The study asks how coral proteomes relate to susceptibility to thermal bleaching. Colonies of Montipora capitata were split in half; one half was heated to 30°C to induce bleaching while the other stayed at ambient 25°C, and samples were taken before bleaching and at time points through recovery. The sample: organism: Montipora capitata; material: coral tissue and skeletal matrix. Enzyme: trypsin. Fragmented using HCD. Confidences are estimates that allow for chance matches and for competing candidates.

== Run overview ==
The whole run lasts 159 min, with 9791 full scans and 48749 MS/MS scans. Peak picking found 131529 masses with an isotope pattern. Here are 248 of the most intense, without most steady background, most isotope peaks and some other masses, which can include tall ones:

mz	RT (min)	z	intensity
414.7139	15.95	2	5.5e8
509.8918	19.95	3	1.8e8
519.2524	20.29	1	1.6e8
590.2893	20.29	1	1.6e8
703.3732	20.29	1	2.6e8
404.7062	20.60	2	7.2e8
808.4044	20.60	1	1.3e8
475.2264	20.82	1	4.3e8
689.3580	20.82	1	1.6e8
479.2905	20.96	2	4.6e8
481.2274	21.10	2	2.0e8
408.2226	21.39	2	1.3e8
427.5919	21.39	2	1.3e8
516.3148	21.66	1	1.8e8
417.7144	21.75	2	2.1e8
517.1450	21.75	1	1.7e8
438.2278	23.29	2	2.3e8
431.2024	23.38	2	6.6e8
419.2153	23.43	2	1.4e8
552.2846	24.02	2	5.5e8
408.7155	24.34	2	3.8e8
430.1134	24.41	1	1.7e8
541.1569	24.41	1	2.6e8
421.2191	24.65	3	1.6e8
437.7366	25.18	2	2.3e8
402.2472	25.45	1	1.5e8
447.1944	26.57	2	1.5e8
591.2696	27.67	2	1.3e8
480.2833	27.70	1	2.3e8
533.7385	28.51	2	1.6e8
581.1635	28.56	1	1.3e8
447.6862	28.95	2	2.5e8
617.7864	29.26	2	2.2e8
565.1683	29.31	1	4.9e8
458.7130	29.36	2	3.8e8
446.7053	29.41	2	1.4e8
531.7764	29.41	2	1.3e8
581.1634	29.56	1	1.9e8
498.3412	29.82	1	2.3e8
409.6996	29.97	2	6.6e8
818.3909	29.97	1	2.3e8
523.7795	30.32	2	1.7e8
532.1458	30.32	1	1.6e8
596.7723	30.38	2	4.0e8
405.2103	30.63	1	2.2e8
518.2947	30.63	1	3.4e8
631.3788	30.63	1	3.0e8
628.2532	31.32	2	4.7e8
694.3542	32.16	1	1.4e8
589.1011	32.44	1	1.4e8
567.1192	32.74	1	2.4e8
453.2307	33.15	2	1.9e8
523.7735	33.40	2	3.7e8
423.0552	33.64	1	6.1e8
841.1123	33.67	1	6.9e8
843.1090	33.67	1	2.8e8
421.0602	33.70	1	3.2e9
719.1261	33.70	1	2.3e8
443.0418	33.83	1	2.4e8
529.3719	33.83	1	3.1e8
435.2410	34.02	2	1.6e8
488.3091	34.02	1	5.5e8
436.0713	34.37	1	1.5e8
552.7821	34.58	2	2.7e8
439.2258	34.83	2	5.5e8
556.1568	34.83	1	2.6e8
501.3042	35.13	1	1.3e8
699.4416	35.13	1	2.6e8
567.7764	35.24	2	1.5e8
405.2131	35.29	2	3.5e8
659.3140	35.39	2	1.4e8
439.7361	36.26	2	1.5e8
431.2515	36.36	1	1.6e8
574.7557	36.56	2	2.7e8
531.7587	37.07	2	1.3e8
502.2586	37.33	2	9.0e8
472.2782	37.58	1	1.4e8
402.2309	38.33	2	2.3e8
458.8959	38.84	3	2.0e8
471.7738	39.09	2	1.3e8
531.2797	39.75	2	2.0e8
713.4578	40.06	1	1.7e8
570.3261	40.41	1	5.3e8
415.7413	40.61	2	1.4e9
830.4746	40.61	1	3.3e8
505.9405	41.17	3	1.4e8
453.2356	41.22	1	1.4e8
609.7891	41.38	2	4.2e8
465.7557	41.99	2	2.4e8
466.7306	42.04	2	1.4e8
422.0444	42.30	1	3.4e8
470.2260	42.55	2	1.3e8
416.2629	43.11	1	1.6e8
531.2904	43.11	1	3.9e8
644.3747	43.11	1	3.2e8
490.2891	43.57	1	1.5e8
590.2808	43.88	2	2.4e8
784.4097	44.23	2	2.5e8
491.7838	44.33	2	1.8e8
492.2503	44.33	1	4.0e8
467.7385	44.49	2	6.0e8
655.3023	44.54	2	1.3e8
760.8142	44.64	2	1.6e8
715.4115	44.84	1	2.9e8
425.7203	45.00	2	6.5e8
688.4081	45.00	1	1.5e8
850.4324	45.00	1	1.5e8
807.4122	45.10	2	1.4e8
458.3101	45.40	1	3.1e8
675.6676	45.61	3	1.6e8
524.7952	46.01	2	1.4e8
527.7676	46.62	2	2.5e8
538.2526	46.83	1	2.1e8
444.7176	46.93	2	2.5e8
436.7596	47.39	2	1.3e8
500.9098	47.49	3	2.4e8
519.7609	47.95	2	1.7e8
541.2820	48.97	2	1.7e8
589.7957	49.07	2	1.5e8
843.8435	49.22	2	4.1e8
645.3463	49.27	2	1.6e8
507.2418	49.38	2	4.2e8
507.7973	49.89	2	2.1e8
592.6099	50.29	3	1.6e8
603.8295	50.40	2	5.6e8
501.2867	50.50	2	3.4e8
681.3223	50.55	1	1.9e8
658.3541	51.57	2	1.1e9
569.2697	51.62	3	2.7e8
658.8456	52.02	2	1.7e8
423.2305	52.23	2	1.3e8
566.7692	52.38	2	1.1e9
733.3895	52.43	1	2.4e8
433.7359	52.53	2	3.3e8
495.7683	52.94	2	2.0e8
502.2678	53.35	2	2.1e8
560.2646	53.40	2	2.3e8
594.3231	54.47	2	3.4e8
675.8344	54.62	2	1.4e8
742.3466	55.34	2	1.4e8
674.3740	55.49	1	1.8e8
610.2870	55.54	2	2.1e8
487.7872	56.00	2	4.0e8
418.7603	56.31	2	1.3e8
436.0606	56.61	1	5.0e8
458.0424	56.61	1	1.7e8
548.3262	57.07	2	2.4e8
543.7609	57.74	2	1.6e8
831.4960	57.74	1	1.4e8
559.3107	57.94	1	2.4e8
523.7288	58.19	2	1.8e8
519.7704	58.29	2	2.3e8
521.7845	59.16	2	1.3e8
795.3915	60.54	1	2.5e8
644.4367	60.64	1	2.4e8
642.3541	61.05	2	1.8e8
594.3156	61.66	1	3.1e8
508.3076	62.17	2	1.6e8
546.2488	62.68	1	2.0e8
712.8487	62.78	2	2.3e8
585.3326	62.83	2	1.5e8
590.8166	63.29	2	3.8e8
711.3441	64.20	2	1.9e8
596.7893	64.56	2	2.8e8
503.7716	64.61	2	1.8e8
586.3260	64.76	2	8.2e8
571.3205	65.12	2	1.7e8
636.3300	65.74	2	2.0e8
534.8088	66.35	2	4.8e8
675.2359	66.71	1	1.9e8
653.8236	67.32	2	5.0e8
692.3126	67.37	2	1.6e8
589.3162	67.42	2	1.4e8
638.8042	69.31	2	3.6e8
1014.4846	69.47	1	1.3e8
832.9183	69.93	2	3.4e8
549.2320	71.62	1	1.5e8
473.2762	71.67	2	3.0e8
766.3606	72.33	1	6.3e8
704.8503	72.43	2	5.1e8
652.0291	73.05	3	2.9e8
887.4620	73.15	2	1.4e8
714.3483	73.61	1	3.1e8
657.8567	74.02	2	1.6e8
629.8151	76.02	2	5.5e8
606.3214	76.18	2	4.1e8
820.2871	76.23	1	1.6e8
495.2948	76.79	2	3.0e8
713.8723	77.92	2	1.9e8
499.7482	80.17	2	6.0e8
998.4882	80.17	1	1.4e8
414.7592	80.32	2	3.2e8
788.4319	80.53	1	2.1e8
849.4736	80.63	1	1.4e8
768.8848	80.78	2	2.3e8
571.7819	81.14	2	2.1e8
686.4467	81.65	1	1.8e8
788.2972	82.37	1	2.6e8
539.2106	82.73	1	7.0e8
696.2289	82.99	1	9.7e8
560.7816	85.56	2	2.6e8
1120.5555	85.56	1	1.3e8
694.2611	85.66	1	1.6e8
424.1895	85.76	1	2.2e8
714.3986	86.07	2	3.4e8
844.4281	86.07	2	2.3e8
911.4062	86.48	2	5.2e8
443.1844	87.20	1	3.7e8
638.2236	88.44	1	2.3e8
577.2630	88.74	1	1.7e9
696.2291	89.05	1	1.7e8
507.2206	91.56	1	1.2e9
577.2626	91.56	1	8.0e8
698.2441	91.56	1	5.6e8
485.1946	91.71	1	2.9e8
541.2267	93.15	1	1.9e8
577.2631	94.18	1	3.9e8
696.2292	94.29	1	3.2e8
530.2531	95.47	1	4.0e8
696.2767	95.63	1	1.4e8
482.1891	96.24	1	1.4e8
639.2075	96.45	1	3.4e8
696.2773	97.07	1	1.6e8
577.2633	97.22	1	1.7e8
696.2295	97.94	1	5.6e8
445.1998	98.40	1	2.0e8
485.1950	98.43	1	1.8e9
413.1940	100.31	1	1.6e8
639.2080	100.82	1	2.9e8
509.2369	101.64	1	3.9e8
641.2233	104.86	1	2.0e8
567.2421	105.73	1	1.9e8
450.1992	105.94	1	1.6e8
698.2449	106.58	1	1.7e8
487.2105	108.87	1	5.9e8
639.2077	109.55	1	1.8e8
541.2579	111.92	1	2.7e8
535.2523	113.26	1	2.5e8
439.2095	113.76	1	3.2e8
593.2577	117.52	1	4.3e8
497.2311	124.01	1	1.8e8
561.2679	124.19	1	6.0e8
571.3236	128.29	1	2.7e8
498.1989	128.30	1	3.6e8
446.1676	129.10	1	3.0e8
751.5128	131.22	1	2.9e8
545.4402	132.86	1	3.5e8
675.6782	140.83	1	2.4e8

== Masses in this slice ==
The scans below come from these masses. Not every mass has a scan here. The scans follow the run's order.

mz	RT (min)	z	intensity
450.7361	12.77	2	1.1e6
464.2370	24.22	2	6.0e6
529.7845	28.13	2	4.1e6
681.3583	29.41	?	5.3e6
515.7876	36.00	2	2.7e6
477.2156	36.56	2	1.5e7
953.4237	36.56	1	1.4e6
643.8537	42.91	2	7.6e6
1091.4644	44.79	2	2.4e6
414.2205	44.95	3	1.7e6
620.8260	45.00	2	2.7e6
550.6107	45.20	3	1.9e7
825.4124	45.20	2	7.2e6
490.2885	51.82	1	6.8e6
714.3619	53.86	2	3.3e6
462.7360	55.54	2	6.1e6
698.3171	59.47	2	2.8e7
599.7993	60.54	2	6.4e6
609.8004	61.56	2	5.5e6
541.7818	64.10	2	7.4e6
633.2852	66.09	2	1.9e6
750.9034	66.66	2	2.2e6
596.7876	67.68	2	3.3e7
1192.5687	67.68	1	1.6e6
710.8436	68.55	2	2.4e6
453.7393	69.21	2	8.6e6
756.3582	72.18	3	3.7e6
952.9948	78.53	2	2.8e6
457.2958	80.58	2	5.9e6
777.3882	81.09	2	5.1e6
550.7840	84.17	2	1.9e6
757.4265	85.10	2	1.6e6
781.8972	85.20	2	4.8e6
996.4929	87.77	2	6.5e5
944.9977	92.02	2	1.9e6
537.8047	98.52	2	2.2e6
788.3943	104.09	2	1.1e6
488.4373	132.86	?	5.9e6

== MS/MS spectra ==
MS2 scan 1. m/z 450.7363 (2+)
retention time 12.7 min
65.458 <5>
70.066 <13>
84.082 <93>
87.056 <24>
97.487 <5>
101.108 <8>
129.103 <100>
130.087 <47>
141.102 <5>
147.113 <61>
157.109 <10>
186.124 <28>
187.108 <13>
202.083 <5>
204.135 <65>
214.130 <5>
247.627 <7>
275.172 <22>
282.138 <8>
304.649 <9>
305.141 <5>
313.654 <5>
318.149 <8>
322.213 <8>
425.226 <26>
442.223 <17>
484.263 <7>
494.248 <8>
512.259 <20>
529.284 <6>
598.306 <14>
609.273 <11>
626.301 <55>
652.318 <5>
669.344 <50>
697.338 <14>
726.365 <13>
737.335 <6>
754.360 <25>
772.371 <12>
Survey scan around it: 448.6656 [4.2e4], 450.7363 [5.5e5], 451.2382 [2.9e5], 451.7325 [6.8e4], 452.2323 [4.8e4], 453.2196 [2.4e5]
Peak identities: 147.113 [y1]; 204.135 [y2]; 275.172 [y3]; 214.130 [b2]; 425.226 [b4]; 512.259 [b5]; 626.301 [b6]; 313.654 [b6++]; 697.338 [b7]; 754.360 [b8]; 129.103 [y1-H2O]; 130.087 [y1-NH3]; 186.124 [y2-H2O]; 187.108 [y2-NH3]; 494.248 [b5-H2O]; 247.627 [b5-H2O++]; 609.273 [b6-NH3]; 304.649 [b6-H2O++]; 305.141 [b6-NH3++]; 737.335 [b8-NH3]; 484.263 [a5]; 598.306 [a6]; 669.344 [a7]; 726.365 [a8]; 442.223 [p-NH3++]; 202.083 [internal NS]; 70.066 [imm. P]; 84.082 [imm. K-NH3]; 87.056 [imm. N]; 101.108 [imm. K]
Best candidate: RGPNSNAGK - 99%

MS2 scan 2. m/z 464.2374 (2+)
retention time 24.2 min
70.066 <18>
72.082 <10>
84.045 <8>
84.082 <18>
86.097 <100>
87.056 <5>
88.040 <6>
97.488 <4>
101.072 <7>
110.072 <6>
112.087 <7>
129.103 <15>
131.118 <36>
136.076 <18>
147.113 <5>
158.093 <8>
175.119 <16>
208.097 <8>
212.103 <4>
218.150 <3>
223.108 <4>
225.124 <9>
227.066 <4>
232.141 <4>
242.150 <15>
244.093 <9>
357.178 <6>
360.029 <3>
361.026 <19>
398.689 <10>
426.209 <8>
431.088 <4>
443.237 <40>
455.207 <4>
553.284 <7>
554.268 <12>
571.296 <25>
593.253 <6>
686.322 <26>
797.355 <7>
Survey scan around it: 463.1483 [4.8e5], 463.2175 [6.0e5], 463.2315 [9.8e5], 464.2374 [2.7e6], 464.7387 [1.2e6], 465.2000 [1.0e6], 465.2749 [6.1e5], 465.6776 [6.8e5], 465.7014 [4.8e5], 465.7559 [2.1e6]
Peak identities: 175.119 [y1]; 232.141 [y2]; 443.237 [y4]; 571.296 [y5]; 686.322 [y6]; 242.150 [b2]; 357.178 [b3]; 158.093 [y1-NH3]; 426.209 [y4-NH3]; 554.268 [y5-NH3]; 797.355 [y7-NH3]; 398.689 [y7-H2O++]; 225.124 [b2-NH3]; 212.103 [internal PN]; 244.093 [internal QD]; 70.066 [imm. P]; 84.045 [imm. Q-NH3]; 86.097 [imm. L/I]; 87.056 [imm. N]; 88.040 [imm. D]; 101.072 [imm. Q]; 112.087 [imm. R-NH3]
Best candidate: LQDQPNGR - 99%

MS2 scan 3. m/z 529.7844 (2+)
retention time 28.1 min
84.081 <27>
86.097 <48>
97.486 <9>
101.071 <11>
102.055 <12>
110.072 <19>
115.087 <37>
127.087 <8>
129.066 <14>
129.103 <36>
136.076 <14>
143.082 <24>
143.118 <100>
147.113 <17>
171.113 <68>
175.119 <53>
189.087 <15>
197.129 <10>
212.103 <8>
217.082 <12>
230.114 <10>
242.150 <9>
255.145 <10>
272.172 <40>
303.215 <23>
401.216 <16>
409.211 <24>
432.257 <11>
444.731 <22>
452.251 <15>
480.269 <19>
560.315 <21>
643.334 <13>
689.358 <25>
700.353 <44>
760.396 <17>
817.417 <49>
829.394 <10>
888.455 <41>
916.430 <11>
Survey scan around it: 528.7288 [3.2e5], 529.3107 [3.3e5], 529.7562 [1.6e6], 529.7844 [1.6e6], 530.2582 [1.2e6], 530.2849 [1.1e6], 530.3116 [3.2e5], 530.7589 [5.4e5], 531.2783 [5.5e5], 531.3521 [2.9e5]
Peak identities: 175.119 [y1]; 303.215 [y2]; 432.257 [y3]; 560.315 [y4]; 689.358 [y5]; 760.396 [y6]; 817.417 [y7]; 409.211 [y7++]; 888.455 [y8]; 444.731 [y8++]; 171.113 [b2]; 242.150 [b3]; 143.118 [a2]; 129.066 [internal AG]; 84.081 [imm. K-NH3]; 86.097 [imm. L/I]; 101.071 [imm. Q]; 102.055 [imm. E]
Best candidate: GLAGAEQEKR - 99%

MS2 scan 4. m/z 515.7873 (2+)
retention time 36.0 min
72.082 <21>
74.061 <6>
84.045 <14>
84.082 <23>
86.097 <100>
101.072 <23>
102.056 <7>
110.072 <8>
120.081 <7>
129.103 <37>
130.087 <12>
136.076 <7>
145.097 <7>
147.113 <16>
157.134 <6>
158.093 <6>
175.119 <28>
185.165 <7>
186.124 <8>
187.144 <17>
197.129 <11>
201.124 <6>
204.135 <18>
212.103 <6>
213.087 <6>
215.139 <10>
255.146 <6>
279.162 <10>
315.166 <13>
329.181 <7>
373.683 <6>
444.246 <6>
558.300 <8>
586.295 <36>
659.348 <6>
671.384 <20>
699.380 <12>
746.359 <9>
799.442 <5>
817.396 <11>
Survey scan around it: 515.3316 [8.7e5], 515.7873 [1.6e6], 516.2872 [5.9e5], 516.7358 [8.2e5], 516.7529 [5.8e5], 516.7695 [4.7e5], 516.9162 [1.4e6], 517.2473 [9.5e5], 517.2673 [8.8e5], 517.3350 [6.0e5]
Peak identities: 147.113 [y1]; 204.135 [y2]; 586.295 [b5]; 699.380 [b6]; 129.103 [y1-H2O]; 130.087 [y1-NH3]; 186.124 [y2-H2O]; 315.166 [y3-NH3]; 558.300 [a5]; 671.384 [a6]; 84.045 [imm. Q-NH3]; 84.082 [imm. K-NH3]; 86.097 [imm. L/I]; 101.072 [imm. Q]
Best candidate: RDLSNIQGK - 99%

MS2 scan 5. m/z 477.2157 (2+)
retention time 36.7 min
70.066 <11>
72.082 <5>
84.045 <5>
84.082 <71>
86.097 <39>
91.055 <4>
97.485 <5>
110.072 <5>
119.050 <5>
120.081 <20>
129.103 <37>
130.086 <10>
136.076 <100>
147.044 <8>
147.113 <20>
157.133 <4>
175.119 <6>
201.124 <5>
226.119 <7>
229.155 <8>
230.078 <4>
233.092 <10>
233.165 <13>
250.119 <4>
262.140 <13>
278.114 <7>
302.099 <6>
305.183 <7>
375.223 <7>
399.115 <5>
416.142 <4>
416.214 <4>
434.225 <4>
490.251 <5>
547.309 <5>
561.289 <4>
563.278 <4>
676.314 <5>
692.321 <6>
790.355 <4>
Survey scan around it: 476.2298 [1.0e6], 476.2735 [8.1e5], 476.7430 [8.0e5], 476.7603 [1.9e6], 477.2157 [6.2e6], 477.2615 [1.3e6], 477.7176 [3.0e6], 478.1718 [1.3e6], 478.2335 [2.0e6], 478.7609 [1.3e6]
Peak identities: 147.113 [y1]; 262.140 [y2]; 375.223 [y3]; 490.251 [y4]; 561.289 [y5]; 676.314 [y6]; 790.355 [y7]; 278.114 [b2]; 129.103 [y1-H2O]; 130.086 [y1-NH3]; 250.119 [a2]; 230.078 [internal ND]; 302.099 [internal DAD]; 416.142 [internal NDAD]; 84.082 [imm. K-NH3]; 86.097 [imm. L/I]; 136.076 [imm. Y]
Best candidate: YNDADLDK - 99%

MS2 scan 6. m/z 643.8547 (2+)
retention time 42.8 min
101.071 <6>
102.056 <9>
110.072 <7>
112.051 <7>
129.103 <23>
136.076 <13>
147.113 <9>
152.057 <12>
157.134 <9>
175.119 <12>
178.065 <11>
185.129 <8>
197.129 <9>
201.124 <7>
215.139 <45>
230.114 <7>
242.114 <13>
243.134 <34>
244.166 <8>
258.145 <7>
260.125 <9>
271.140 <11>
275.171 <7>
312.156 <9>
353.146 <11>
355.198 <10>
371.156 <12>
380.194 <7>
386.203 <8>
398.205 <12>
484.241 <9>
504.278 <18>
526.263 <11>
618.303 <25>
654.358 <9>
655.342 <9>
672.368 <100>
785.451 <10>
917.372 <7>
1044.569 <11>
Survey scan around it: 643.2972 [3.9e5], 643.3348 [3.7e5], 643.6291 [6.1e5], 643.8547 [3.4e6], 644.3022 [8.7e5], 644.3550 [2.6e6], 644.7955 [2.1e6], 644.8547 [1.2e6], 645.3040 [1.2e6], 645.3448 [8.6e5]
Peak identities: 147.113 [y1]; 275.171 [y2]; 504.278 [y4]; 672.368 [y6]; 785.451 [y7]; 1044.569 [y10]; 243.134 [b2]; 129.103 [y1-H2O]; 258.145 [y2-NH3]; 386.203 [y3-NH3]; 654.358 [y6-H2O]; 655.342 [y6-NH3]; 312.156 [b3-H2O]; 484.241 [b5-H2O]; 215.139 [a2]; 230.114 [internal TQ]; 242.114 [internal SAT-H2O]; 260.125 [internal SAT]; 398.205 [internal PATQ]; 526.263 [internal PATQQ]; 101.071 [imm. Q]; 102.056 [imm. E]
Best candidate: IESATIPATQQK - 99%

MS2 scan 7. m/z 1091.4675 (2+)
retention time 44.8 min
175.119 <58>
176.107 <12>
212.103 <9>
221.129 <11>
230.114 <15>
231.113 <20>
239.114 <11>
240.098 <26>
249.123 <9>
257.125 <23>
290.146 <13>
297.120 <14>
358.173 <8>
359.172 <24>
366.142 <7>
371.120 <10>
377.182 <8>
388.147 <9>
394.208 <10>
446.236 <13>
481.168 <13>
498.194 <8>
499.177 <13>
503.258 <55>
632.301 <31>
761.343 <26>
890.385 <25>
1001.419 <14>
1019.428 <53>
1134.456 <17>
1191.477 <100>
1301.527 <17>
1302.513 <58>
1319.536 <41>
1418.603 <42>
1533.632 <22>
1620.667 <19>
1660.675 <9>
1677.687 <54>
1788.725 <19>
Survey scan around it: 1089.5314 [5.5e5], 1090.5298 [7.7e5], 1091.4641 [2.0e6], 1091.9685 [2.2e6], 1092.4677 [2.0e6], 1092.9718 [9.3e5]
Peak identities: -
Best candidate: unassigned

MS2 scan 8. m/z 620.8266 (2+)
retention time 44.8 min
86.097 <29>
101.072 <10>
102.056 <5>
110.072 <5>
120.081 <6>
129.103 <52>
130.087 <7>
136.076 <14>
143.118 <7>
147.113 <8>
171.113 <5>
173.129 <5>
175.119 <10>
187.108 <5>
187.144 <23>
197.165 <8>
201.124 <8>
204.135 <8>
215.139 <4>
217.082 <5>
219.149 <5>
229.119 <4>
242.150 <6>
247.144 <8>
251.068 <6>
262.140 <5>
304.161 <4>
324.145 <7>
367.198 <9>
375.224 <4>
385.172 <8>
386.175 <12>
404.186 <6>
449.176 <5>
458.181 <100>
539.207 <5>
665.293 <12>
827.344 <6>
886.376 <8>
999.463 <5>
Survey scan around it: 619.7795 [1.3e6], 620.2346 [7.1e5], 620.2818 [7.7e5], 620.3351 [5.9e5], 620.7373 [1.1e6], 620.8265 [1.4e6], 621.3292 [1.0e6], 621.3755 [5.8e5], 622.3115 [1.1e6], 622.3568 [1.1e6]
Peak identities: 147.113 [y1]; 204.135 [y2]; 367.198 [y3]; 886.376 [y8]; 999.463 [y9]; 129.103 [y1-H2O]; 130.087 [y1-NH3]; 187.108 [y2-NH3]; 86.097 [imm. L/I]; 102.056 [imm. E]; 136.076 [imm. Y]
Best candidate: KLLTSSEDYGK - 99%

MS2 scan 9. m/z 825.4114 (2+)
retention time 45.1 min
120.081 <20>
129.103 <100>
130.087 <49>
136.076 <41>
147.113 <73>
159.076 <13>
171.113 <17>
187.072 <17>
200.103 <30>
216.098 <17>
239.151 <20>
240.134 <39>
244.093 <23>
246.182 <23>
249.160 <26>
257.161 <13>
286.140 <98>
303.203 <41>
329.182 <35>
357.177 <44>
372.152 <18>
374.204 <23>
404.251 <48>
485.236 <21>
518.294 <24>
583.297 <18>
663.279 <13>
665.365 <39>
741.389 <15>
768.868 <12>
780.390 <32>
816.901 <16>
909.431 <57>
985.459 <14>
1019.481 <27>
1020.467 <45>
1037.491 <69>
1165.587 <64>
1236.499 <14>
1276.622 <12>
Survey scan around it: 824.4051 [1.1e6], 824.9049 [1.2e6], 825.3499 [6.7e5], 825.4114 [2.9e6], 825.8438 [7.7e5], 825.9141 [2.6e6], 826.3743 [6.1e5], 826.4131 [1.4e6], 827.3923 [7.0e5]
Peak identities: 147.113 [y1]; 246.182 [y2]; 303.203 [y3]; 780.390 [y7]; 909.431 [y8]; 1037.491 [y9]; 1165.587 [y10]; 583.297 [y10++]; 768.868 [y14++]; 171.113 [b2]; 286.140 [b3]; 357.177 [b4]; 485.236 [b5]; 741.389 [b7]; 129.103 [y1-H2O]; 130.087 [y1-NH3]; 1019.481 [y9-H2O]; 1020.467 [y9-NH3]; 1276.622 [y11-NH3]; 329.182 [a4]; 816.901 [p-NH3++]; 159.076 [internal DA-CO]; 187.072 [internal DA]; 200.103 [internal AQ]; 244.093 [internal GDA]; 257.161 [internal QK]; 372.152 [internal GDAQ]; 120.081 [imm. F]
Best candidate: LGDAQKQEEFNSGVK - 99%

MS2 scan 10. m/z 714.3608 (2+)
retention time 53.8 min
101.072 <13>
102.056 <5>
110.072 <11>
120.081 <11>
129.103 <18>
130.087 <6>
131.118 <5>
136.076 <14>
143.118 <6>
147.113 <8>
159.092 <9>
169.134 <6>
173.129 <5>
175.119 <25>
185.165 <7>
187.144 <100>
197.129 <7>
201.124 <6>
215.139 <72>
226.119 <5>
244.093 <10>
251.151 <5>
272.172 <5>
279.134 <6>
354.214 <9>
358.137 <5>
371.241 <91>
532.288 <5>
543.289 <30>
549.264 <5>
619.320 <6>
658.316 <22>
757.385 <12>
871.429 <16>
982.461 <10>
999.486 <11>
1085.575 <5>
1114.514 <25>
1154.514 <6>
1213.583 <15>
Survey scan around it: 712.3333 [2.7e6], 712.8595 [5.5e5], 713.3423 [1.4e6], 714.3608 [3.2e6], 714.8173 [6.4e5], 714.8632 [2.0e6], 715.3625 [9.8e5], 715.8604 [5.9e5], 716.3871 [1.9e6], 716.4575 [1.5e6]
Peak identities: 175.119 [y1]; 371.241 [y3]; 543.289 [y5]; 658.316 [y6]; 757.385 [y7]; 871.429 [y8]; 999.486 [y9]; 1114.514 [y10]; 1213.583 [y11]; 215.139 [b2]; 354.214 [y3-NH3]; 982.461 [y9-NH3]; 197.129 [b2-H2O]; 187.144 [a2]; 244.093 [internal DQ]; 358.137 [internal DQN]; 101.072 [imm. Q]
Best candidate: TLVDQNVDGDPVR - 99%

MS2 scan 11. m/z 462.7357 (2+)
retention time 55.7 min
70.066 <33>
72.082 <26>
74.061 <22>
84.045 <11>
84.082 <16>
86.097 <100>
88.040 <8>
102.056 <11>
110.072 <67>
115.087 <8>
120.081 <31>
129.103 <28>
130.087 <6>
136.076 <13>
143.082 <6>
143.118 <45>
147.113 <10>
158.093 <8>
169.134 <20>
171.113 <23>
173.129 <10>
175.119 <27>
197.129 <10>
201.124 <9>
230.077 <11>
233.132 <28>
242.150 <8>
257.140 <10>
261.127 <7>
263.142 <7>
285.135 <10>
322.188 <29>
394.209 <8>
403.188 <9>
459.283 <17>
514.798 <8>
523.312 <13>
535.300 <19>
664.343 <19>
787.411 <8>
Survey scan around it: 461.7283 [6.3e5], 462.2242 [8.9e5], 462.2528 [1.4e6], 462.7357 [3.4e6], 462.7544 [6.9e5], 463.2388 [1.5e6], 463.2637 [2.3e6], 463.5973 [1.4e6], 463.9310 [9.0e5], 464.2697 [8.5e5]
Peak identities: 175.119 [y1]; 535.300 [y5]; 664.343 [y6]; 261.127 [b2]; 158.093 [y1-NH3]; 197.129 [b2-CH4SO]; 233.132 [a2]; 72.082 [imm. V]; 84.045 [imm. E-H2O]; 86.097 [imm. L/I]; 102.056 [imm. E]; 120.081 [imm. F]
Best candidate: M[Oxidation]LEGFVGR - 50%; else another sequence or form - 50%

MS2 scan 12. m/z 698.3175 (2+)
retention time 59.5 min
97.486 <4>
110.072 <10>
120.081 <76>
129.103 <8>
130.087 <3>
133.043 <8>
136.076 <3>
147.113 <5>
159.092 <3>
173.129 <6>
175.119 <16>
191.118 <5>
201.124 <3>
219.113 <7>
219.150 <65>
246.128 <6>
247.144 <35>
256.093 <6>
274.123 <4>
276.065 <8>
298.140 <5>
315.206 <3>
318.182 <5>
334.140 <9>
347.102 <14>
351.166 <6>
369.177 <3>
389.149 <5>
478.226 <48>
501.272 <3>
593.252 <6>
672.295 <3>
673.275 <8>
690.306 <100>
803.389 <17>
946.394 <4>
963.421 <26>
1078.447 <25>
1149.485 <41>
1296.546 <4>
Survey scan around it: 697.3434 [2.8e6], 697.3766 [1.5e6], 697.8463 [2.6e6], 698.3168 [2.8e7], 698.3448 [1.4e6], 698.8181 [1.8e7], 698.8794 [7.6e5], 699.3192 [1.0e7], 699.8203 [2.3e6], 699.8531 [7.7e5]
Peak identities: 175.119 [y1]; 478.226 [y4]; 593.252 [y5]; 690.306 [y6]; 963.421 [y8]; 1078.447 [y9]; 1149.485 [y10]; 1296.546 [y11]; 247.144 [b2]; 318.182 [b3]; 672.295 [y6-H2O]; 673.275 [y6-NH3]; 946.394 [y8-NH3]; 219.150 [a2]; 191.118 [internal FA-CO]; 219.113 [internal FA]; 246.128 [internal C[Carbamidomethyl]L-CO]; 274.123 [internal C[Carbamidomethyl]L]; 276.065 [internal DC[Carbamidomethyl]]; 334.140 [internal FAD]; 347.102 [internal ADC[Carbamidomethyl]]; 389.149 [internal DC[Carbamidomethyl]L]; 120.081 [imm. F]; 133.043 [imm. C(cam)]
Best candidate: VFADC[Carbamidomethyl]LPDSSER - 99%

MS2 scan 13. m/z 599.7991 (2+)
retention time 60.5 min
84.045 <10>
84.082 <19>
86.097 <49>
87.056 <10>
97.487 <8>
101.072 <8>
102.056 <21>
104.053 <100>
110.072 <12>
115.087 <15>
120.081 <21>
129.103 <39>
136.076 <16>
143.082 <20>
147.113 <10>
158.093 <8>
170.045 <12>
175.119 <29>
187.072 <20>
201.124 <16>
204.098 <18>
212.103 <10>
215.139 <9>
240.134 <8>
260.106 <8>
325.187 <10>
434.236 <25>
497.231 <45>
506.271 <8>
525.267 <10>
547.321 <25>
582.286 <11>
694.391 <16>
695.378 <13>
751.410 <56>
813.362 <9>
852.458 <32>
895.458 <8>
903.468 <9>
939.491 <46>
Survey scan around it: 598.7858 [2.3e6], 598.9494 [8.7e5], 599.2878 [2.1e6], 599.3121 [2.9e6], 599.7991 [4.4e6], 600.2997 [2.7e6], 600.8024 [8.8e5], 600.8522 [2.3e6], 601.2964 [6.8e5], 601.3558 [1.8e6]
Peak identities: 175.119 [y1]; 434.236 [y4]; 547.321 [y5]; 694.391 [y6]; 751.410 [y7]; 852.458 [y8]; 939.491 [y9]; 260.106 [b3]; 158.093 [y1-NH3]; 101.072 [a2]; 201.124 [internal IS]; 86.097 [imm. L/I]; 104.053 [imm. M]; 120.081 [imm. F]
Best candidate: AGMSTGFISTAR - 99%

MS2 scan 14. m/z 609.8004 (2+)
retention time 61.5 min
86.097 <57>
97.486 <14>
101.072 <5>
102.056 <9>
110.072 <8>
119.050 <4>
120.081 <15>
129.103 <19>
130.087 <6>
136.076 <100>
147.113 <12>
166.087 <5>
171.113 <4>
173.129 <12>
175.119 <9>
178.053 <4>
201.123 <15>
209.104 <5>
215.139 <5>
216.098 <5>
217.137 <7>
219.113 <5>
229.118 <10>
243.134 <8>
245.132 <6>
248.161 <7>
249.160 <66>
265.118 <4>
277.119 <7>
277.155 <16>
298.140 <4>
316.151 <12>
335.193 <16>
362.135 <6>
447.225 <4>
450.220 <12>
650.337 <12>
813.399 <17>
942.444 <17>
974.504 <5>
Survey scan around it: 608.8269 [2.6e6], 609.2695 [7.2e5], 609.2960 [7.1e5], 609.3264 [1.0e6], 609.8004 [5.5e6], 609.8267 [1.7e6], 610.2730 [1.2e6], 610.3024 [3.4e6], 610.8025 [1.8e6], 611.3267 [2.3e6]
Peak identities: 147.113 [y1]; 248.161 [y2]; 335.193 [y3]; 450.220 [y4]; 650.337 [y6]; 813.399 [y7]; 942.444 [y8]; 277.155 [b2]; 129.103 [y1-H2O]; 130.087 [y1-NH3]; 249.160 [a2]; 173.129 [internal SI-CO]; 201.123 [internal SI]; 215.139 [internal LE-CO]; 229.118 [internal ID]; 243.134 [internal LE]; 298.140 [internal SID-H2O]; 316.151 [internal SID]; 86.097 [imm. L/I]; 102.056 [imm. E]; 136.076 [imm. Y]
Best candidate: YLEYSIDSTK - 99%

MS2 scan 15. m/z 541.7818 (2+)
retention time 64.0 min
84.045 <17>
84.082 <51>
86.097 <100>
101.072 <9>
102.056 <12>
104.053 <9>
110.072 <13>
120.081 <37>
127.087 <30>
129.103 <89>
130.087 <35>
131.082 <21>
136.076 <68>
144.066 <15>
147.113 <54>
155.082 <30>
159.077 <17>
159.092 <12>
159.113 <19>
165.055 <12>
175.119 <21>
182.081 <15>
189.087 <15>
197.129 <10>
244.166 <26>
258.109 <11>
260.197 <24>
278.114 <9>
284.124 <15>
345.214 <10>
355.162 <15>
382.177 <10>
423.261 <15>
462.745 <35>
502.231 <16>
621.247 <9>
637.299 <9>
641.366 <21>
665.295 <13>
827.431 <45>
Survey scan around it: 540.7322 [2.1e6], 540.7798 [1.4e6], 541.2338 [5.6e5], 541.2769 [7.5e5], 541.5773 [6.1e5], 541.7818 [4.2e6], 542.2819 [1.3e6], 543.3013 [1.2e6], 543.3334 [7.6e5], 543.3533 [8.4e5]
Peak identities: 147.113 [y1]; 260.197 [y2]; 423.261 [y3]; 641.366 [y5]; 827.431 [y7]; 462.745 [y8++]; 159.077 [b2]; 129.103 [y1-H2O]; 130.087 [y1-NH3]; 131.082 [a2]; 127.087 [internal GP-CO]; 155.082 [internal GP]; 258.109 [internal GEA]; 284.124 [internal PGE]; 355.162 [internal PGEA]; 382.177 [internal AFY]; 502.231 [internal PGEAF]; 665.295 [internal PGEAFY]; 84.045 [imm. E-H2O]; 84.082 [imm. K-NH3]; 86.097 [imm. L/I]; 102.056 [imm. E]; 120.081 [imm. F]; 136.076 [imm. Y]
Best candidate: TGPGEAFYIK - 99%

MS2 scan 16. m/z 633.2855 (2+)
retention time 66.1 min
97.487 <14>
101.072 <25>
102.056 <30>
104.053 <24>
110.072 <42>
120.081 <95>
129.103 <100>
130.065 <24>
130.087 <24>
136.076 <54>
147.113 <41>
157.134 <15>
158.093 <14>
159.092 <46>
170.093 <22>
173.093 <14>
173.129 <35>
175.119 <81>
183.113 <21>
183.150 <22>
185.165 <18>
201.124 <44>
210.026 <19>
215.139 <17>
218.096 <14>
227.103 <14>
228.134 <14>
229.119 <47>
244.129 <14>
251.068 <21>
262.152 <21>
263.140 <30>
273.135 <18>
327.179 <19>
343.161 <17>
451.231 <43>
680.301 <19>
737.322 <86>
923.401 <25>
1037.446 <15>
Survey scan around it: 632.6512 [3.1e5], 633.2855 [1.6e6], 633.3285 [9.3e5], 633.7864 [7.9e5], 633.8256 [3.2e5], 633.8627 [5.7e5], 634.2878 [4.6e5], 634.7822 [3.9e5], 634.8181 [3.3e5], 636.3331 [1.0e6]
Peak identities: 175.119 [y1]; 451.231 [y3]; 680.301 [y5]; 737.322 [y6]; 923.401 [y7]; 1037.446 [y8]; 229.119 [b2]; 343.161 [b3]; 158.093 [y1-NH3]; 201.124 [a2]; 102.056 [imm. E]; 120.081 [imm. F]; 159.092 [imm. W]
Best candidate: LDNWGNDFER - 99%

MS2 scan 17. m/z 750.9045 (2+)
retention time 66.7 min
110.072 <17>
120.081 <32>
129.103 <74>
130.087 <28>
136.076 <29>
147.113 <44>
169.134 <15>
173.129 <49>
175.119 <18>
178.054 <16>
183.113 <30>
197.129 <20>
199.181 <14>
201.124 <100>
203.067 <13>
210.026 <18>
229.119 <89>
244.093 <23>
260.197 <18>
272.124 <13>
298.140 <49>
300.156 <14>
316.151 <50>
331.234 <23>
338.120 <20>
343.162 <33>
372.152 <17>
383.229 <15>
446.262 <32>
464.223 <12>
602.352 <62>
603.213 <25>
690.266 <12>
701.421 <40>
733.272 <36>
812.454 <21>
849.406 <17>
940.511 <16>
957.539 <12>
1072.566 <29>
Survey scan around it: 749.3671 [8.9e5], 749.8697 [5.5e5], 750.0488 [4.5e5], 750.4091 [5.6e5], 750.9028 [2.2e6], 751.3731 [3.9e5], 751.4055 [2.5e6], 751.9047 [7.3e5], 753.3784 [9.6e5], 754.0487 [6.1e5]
Peak identities: 147.113 [y1]; 260.197 [y2]; 331.234 [y3]; 446.262 [y4]; 602.352 [y6]; 701.421 [y7]; 957.539 [y9]; 1072.566 [y10]; 229.119 [b2]; 316.151 [b3]; 129.103 [y1-H2O]; 130.087 [y1-NH3]; 812.454 [y8-NH3]; 940.511 [y9-NH3]; 298.140 [b3-H2O]; 201.124 [a2]; 203.067 [internal DS]; 244.093 [internal DQ]; 272.124 [internal GVD]; 300.156 [internal DAI]; 343.162 [internal GVDA]; 372.152 [internal DQQ]
Best candidate: LDSLDQQVGVDAIK - 99%

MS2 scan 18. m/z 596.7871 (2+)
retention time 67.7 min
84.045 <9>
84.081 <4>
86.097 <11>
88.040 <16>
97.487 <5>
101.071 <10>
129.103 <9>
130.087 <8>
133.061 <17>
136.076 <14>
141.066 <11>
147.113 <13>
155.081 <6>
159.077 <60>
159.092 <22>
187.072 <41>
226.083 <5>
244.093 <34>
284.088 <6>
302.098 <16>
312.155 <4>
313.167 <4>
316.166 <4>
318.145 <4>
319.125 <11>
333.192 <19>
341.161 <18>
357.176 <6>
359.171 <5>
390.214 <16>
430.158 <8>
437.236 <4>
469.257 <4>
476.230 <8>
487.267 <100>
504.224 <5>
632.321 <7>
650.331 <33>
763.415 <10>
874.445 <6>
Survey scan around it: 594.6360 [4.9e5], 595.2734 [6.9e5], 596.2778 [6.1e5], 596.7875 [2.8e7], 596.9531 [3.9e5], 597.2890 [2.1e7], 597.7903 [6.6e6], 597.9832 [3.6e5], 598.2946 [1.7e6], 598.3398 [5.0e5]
Peak identities: 147.113 [y1]; 333.192 [y2]; 390.214 [y3]; 487.267 [y4]; 650.331 [y5]; 763.415 [y6]; 187.072 [b2]; 302.098 [b3]; 430.158 [b4]; 129.103 [y1-H2O]; 130.087 [y1-NH3]; 316.166 [y2-NH3]; 469.257 [y4-H2O]; 874.445 [y7-NH3]; 284.088 [b3-H2O]; 88.040 [a1]; 159.077 [a2]; 155.081 [internal PG]; 244.093 [internal DQ]; 318.145 [internal YPG]; 341.161 [internal PGW]; 357.176 [internal DQI]; 504.224 [internal YPGW]; 84.045 [imm. Q-NH3]; 84.081 [imm. K-NH3]; 86.097 [imm. L/I]; 101.071 [imm. Q]; 136.076 [imm. Y]; 159.092 [imm. W]
Best candidate: DADQIYPGWK - 99%

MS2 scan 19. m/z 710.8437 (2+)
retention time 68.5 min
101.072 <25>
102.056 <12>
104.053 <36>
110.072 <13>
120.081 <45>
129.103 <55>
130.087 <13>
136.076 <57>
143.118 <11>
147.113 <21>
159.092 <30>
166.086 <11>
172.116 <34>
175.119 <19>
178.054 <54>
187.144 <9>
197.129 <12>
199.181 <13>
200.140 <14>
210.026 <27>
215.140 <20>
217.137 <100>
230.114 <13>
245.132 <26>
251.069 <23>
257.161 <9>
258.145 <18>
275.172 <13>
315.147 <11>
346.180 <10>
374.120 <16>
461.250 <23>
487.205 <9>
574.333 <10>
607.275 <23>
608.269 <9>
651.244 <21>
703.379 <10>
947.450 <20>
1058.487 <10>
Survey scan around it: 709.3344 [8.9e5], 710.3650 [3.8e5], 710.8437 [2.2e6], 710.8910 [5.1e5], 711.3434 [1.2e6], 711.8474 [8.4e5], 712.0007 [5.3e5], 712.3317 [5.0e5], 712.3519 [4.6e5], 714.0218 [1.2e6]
Peak identities: 147.113 [y1]; 275.172 [y2]; 461.250 [y3]; 574.333 [y4]; 703.379 [y5]; 947.450 [y7]; 245.132 [b2]; 346.180 [b3]; 129.103 [y1-H2O]; 130.087 [y1-NH3]; 257.161 [y2-H2O]; 258.145 [y2-NH3]; 1058.487 [y8-NH3]; 217.137 [a2]; 374.120 [internal DEE]; 487.205 [internal DEEL]; 101.072 [imm. Q]; 102.056 [imm. E]; 104.053 [imm. M]; 159.092 [imm. W]
Best candidate: MLTQDEELWQK - 99%

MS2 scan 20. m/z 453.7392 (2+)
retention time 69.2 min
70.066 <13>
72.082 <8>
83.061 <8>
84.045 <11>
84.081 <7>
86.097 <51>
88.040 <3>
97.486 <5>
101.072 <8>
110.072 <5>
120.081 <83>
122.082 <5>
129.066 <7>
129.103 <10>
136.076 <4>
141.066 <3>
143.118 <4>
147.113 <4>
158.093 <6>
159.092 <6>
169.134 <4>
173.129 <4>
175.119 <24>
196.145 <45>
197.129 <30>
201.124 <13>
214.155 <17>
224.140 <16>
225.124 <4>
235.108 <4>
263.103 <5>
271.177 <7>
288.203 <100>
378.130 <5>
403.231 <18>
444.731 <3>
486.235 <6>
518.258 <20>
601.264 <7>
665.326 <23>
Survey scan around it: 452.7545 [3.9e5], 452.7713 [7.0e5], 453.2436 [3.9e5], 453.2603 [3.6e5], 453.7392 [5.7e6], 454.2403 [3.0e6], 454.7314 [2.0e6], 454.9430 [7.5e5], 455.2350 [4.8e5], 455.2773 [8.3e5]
Peak identities: 175.119 [y1]; 288.203 [y2]; 403.231 [y3]; 518.258 [y4]; 665.326 [y5]; 158.093 [y1-NH3]; 271.177 [y2-NH3]; 224.140 [b2-H2O]; 225.124 [b2-NH3]; 486.235 [b4-H2O]; 601.264 [b5-H2O]; 101.072 [a1]; 214.155 [a2]; 444.731 [p-H2O++]; 235.108 [internal FD-CO]; 263.103 [internal FD]; 378.130 [internal FDD]; 84.045 [imm. Q-NH3]; 86.097 [imm. L/I]; 88.040 [imm. D]; 120.081 [imm. F]
Best candidate: QLFDDLR - 99%

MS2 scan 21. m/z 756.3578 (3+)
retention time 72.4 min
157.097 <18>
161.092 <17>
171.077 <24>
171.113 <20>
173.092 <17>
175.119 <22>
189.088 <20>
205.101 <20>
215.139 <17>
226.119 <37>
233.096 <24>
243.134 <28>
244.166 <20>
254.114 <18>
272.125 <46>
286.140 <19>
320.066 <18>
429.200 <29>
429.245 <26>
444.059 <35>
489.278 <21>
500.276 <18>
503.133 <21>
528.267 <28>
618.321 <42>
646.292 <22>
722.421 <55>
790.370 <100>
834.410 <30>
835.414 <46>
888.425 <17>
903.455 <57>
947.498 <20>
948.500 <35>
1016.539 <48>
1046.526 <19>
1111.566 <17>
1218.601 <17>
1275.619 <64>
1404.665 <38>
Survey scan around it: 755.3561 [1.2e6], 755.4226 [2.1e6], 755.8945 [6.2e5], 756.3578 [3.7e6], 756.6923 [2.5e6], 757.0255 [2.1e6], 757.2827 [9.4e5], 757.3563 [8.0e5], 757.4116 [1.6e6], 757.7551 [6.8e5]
Peak identities: 489.278 [y4]; 618.321 [y5]; 790.370 [y7]; 903.455 [y8]; 1016.539 [y9]; 1218.601 [y11]; 1275.619 [y12]; 1404.665 [y13]; 888.425 [y17++]; 189.088 [b2]; 171.077 [b2-H2O]; 272.125 [b3-H2O]; 646.292 [b7-H2O]; 161.092 [a2]; 171.113 [internal LG]; 173.092 [internal AT]; 205.101 [internal TM-CO]; 233.096 [internal TM]; 286.140 [internal LGD]
Best candidate: TSTMAATAQEGSDLLGDEERGK - 90%

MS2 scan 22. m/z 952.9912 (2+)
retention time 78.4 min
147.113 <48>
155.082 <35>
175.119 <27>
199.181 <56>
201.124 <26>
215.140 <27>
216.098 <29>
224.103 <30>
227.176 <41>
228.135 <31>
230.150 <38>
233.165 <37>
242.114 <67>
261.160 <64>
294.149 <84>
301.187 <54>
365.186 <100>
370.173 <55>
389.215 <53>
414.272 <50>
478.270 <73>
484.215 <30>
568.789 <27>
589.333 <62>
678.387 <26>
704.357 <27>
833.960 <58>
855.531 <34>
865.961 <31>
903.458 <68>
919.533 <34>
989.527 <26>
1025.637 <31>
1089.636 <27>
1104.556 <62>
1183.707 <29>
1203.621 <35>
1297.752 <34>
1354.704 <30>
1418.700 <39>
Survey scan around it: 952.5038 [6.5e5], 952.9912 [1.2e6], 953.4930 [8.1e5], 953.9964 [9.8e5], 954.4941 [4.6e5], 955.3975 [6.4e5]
Peak identities: 147.113 [y1]; 294.149 [y2]; 365.186 [y3]; 478.270 [y4]; 678.387 [y6]; 919.533 [y8]; 1089.636 [y10]; 865.961 [y17++]; 230.150 [y2-CH4SO]; 301.187 [y3-CH4SO]; 414.272 [y4-CH4SO]; 855.531 [y8-CH4SO]; 1025.637 [y10-CH4SO]; 1183.707 [y12-CH4SO]; 1297.752 [y13-CH4SO]; 833.960 [y17-CH4SO++]; 216.098 [internal GTG]; 224.103 [internal SPG-H2O]; 242.114 [internal SPG]; 370.173 [internal PGSQ]; 484.215 [internal PGSQN]
Best candidate: SSPGSQNGTGLLQTVIAM[Oxidation]K - 90%

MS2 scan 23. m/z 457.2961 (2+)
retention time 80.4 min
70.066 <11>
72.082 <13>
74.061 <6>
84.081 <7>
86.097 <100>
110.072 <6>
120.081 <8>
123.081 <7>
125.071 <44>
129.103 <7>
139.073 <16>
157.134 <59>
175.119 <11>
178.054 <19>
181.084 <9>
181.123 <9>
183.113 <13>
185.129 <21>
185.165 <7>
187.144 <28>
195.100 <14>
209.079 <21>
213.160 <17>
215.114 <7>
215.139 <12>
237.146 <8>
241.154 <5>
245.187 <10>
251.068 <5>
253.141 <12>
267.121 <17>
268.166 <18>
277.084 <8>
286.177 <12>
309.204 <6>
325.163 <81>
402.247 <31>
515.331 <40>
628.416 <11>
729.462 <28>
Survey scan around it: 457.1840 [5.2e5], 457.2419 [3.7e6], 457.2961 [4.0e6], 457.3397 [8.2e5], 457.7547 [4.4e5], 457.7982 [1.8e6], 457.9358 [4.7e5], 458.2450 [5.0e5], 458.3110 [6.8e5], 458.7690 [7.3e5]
Peak identities: 175.119 [y1]; 402.247 [y4]; 515.331 [y5]; 628.416 [y6]; 729.462 [y7]; 185.129 [b2]; 286.177 [b3]; 215.114 [y2-NH3]; 268.166 [b3-H2O]; 157.134 [a2]; 187.144 [internal IT-CO]; 215.139 [internal IT]; 74.061 [imm. T]; 86.097 [imm. L/I]
Best candidate: AITILGLGR - 99%

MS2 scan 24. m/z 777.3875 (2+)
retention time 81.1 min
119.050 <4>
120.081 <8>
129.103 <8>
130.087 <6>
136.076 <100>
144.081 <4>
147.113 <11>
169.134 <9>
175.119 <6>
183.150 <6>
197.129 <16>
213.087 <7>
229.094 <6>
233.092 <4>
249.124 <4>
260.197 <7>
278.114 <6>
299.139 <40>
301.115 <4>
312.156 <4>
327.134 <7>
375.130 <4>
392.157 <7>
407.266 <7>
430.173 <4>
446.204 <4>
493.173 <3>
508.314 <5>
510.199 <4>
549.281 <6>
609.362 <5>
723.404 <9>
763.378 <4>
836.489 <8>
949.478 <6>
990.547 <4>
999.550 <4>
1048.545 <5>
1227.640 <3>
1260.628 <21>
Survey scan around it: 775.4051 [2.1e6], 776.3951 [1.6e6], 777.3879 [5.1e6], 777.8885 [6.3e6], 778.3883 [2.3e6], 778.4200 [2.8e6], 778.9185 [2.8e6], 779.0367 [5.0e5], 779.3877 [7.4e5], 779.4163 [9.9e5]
Peak identities: 147.113 [y1]; 260.197 [y2]; 407.266 [y3]; 508.314 [y4]; 609.362 [y5]; 723.404 [y6]; 836.489 [y7]; 999.550 [y8]; 1227.640 [y10]; 327.134 [b2]; 129.103 [y1-H2O]; 130.087 [y1-NH3]; 299.139 [a2]; 229.094 [internal NN]; 249.124 [internal TF]; 278.114 [internal YN]; 392.157 [internal YNN]; 120.081 [imm. F]; 136.076 [imm. Y]
Best candidate: YYNNYLNTTFIK - 99%

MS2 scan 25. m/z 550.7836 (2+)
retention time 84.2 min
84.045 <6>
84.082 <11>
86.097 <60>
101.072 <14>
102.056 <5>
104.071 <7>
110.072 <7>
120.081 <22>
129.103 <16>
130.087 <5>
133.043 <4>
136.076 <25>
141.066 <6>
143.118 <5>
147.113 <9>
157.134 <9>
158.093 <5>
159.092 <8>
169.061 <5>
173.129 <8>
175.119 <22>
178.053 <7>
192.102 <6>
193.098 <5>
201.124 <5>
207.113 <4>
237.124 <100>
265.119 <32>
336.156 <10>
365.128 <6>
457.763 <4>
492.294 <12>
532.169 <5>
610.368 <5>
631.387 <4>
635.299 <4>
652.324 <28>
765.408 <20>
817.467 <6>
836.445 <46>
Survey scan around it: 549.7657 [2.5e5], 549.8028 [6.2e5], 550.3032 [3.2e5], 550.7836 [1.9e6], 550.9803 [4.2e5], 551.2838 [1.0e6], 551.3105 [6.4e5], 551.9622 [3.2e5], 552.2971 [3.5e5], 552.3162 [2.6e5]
Peak identities: 175.119 [y1]; 492.294 [y4]; 652.324 [y5]; 765.408 [y6]; 836.445 [y7]; 265.119 [b2]; 336.156 [b3]; 158.093 [y1-NH3]; 635.299 [y5-NH3]; 237.124 [a2]; 365.128 [internal C[Carbamidomethyl]GF]; 86.097 [imm. L/I]; 120.081 [imm. F]; 133.043 [imm. C(cam)]; 136.076 [imm. Y]
Best candidate: TYALC[Carbamidomethyl]GFIR - 99%

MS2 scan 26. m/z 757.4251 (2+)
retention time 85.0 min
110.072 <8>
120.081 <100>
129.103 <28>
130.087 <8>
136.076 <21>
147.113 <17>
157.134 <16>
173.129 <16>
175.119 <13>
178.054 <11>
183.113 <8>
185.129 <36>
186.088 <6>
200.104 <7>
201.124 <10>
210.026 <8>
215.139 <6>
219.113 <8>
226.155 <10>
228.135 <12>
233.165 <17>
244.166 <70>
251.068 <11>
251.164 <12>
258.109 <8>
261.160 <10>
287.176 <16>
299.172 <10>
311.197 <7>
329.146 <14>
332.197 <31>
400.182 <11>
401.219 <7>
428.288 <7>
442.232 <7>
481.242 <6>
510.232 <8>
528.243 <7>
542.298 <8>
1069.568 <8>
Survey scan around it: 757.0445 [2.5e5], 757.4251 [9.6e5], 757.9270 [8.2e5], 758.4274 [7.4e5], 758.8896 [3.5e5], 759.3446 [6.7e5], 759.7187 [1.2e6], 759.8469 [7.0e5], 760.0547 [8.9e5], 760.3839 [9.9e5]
Peak identities: 147.113 [y1]; 244.166 [y2]; 428.288 [y4]; 1069.568 [y11]; 185.129 [b2]; 332.197 [b3]; 129.103 [y1-H2O]; 130.087 [y1-NH3]; 226.155 [y2-H2O]; 542.298 [b5-NH3]; 157.134 [a2]; 186.088 [internal NA]; 200.104 [internal AQ]; 219.113 [internal AF]; 228.135 [internal LN]; 233.165 [internal FL-CO]; 258.109 [internal AAD]; 261.160 [internal FL]; 299.172 [internal LNA]; 329.146 [internal AAAD]; 120.081 [imm. F]
Best candidate: LAFLNAQAAADAIPK - 90%

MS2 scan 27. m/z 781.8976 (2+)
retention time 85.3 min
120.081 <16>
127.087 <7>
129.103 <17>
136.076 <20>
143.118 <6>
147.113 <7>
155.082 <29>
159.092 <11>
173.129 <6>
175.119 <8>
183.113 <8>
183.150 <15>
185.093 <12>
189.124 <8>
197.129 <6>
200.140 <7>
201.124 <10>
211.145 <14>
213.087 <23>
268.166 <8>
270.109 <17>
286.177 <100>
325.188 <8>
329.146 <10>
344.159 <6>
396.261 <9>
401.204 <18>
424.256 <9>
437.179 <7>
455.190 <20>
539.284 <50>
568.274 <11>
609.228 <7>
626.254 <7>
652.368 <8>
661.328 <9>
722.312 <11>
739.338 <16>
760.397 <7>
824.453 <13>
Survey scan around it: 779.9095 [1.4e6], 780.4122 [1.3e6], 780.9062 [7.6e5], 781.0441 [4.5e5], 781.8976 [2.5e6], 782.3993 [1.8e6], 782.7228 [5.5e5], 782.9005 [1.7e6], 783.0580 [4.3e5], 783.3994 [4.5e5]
Peak identities: -
Best candidate: unknown

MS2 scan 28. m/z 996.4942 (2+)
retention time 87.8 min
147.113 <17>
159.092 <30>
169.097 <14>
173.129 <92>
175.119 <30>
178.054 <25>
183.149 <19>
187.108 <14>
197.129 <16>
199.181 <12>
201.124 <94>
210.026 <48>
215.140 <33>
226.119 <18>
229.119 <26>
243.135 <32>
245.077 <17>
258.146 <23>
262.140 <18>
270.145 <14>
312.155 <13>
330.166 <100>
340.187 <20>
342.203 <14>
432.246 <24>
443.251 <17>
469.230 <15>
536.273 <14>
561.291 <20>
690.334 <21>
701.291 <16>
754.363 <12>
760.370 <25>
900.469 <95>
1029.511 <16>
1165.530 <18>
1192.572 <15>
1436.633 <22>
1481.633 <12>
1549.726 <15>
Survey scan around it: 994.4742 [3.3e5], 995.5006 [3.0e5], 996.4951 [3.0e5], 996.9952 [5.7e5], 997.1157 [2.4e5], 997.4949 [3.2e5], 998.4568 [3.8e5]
Peak identities: 147.113 [y1]; 262.140 [y2]; 432.246 [y4]; 561.291 [y5]; 690.334 [y6]; 900.469 [y8]; 1029.511 [y9]; 1192.572 [y10]; 1436.633 [y12]; 1549.726 [y13]; 201.124 [b2]; 330.166 [b3]; 443.251 [b4]; 312.155 [b3-H2O]; 173.129 [a2]; 215.140 [internal EI-CO]; 229.119 [internal VE]; 243.135 [internal EI]; 245.077 [internal DE]; 340.187 [internal EPL]; 342.203 [internal VEI]; 469.230 [internal EPLE]
Best candidate: TVEIIDEYEPLEEGLDK - 99%

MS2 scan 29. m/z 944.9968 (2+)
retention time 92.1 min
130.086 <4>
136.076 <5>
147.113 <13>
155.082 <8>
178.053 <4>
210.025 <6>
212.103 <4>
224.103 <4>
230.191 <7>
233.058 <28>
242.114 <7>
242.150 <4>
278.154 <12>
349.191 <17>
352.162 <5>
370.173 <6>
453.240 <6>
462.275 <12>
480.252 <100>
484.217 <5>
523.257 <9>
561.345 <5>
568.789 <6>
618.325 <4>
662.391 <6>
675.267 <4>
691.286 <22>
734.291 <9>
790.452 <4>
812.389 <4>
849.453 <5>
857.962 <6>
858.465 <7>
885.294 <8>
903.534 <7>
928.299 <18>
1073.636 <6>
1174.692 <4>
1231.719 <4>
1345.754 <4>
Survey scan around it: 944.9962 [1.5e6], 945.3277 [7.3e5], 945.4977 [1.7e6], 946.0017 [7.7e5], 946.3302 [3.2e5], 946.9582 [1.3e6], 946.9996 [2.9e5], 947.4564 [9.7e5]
Relative to scan 22, this peptide measures about 15.99 Da lighter. Recurring here: scan 22's y1. Shifted by that mass: that scan's y2 to 278.154, y3 to 349.191, y4 to 462.275, y6 to 662.391, y8 to 903.534.
Peak identities: 147.113 [y1]; 278.154 [y2]; 349.191 [y3]; 462.275 [y4]; 561.345 [y5]; 662.391 [y6]; 790.452 [y7]; 903.534 [y8]; 1073.636 [y10]; 1174.692 [y11]; 1231.719 [y12]; 1345.754 [y13]; 857.962 [y17++]; 130.086 [y1-NH3]; 849.453 [y17-NH3++]; 224.103 [internal SPG-H2O]; 242.114 [internal SPG]; 370.173 [internal PGSQ]; 484.217 [internal PGSQN]; 858.465 [y17++ M+1]
Best candidate: SSPGSQNGTGLLQTVIAMK - 99%

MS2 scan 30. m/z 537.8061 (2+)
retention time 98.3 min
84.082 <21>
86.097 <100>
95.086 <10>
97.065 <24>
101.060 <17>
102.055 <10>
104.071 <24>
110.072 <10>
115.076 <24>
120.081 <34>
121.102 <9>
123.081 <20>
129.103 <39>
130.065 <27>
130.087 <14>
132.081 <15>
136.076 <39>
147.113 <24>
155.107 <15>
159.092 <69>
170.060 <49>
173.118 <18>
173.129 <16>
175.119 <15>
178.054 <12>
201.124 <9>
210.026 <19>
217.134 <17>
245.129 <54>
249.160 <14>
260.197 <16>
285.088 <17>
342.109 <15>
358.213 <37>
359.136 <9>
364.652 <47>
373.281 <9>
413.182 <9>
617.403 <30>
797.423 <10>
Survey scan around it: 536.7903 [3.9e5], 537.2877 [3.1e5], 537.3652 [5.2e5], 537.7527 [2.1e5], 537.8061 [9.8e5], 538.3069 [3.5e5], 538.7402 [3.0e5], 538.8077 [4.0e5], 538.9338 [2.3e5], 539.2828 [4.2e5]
Peak identities: 147.113 [y1]; 260.197 [y2]; 373.281 [y3]; 617.403 [y5]; 359.136 [b3]; 129.103 [y1-H2O]; 130.087 [y1-NH3]; 358.213 [internal PFI]; 84.082 [imm. K-NH3]; 86.097 [imm. L/I]; 120.081 [imm. F]; 159.092 [imm. W]
Best candidate: WDGVPFILK - 98%

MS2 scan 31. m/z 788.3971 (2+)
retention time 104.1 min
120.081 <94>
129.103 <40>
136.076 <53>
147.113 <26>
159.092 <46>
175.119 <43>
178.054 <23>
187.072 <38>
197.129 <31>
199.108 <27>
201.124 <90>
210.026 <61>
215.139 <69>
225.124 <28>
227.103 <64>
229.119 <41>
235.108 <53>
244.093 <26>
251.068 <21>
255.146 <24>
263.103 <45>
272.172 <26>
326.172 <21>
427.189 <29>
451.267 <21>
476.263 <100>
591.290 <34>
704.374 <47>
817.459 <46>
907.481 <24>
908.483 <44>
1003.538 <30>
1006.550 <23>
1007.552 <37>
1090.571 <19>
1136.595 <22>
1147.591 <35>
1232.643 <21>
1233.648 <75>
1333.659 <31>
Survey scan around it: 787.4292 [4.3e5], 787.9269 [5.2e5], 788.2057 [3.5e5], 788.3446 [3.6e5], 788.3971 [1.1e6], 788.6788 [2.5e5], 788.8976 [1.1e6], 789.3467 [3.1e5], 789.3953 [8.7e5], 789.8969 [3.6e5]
Peak identities: 175.119 [y1]; 272.172 [y2]; 476.263 [y4]; 591.290 [y5]; 704.374 [y6]; 817.459 [y7]; 1003.538 [y8]; 1090.571 [y9]; 1147.591 [y10]; 1333.659 [y12]; 255.146 [y2-NH3]; 225.124 [b2-H2O]; 215.139 [a2]; 187.072 [internal GE]; 201.124 [internal LD-CO]; 229.119 [internal LD]; 244.093 [internal GEG]; 120.081 [imm. F]; 159.092 [imm. W]
Best candidate: ELGEGSWLLDGFPR - 99%

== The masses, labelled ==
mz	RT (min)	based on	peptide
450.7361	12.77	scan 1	RGPNSNAGK
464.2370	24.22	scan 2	LQDQPNGR
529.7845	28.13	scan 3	GLAGAEQEKR
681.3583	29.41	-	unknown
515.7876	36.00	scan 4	RDLSNIQGK
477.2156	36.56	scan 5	YNDADLDK
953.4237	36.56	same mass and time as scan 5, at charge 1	YNDADLDK
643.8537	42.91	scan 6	IESATIPATQQK
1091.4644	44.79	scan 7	unknown
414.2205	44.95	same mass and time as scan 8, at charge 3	KLLTSSEDYGK
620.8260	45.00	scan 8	KLLTSSEDYGK
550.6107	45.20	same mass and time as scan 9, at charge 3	LGDAQKQEEFNSGVK
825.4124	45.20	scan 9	LGDAQKQEEFNSGVK
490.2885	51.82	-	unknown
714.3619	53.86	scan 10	TLVDQNVDGDPVR
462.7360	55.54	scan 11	M[Oxidation]LEGFVGR (uncertain)
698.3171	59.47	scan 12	VFADC[Carbamidomethyl]LPDSSER
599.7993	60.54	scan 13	AGMSTGFISTAR
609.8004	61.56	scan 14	YLEYSIDSTK
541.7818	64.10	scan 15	TGPGEAFYIK
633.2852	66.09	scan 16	LDNWGNDFER
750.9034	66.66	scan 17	LDSLDQQVGVDAIK
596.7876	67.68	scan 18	DADQIYPGWK
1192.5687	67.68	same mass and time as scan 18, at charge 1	DADQIYPGWK
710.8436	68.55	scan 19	MLTQDEELWQK
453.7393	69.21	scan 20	QLFDDLR
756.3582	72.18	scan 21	TSTMAATAQEGSDLLGDEERGK
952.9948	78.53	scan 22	SSPGSQNGTGLLQTVIAM[Oxidation]K
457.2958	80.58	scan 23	AITILGLGR
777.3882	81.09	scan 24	YYNNYLNTTFIK
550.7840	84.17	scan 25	TYALC[Carbamidomethyl]GFIR
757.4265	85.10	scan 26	LAFLNAQAAADAIPK
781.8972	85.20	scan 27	unknown
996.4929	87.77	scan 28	TVEIIDEYEPLEEGLDK
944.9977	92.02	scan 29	SSPGSQNGTGLLQTVIAMK
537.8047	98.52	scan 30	WDGVPFILK
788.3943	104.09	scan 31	ELGEGSWLLDGFPR
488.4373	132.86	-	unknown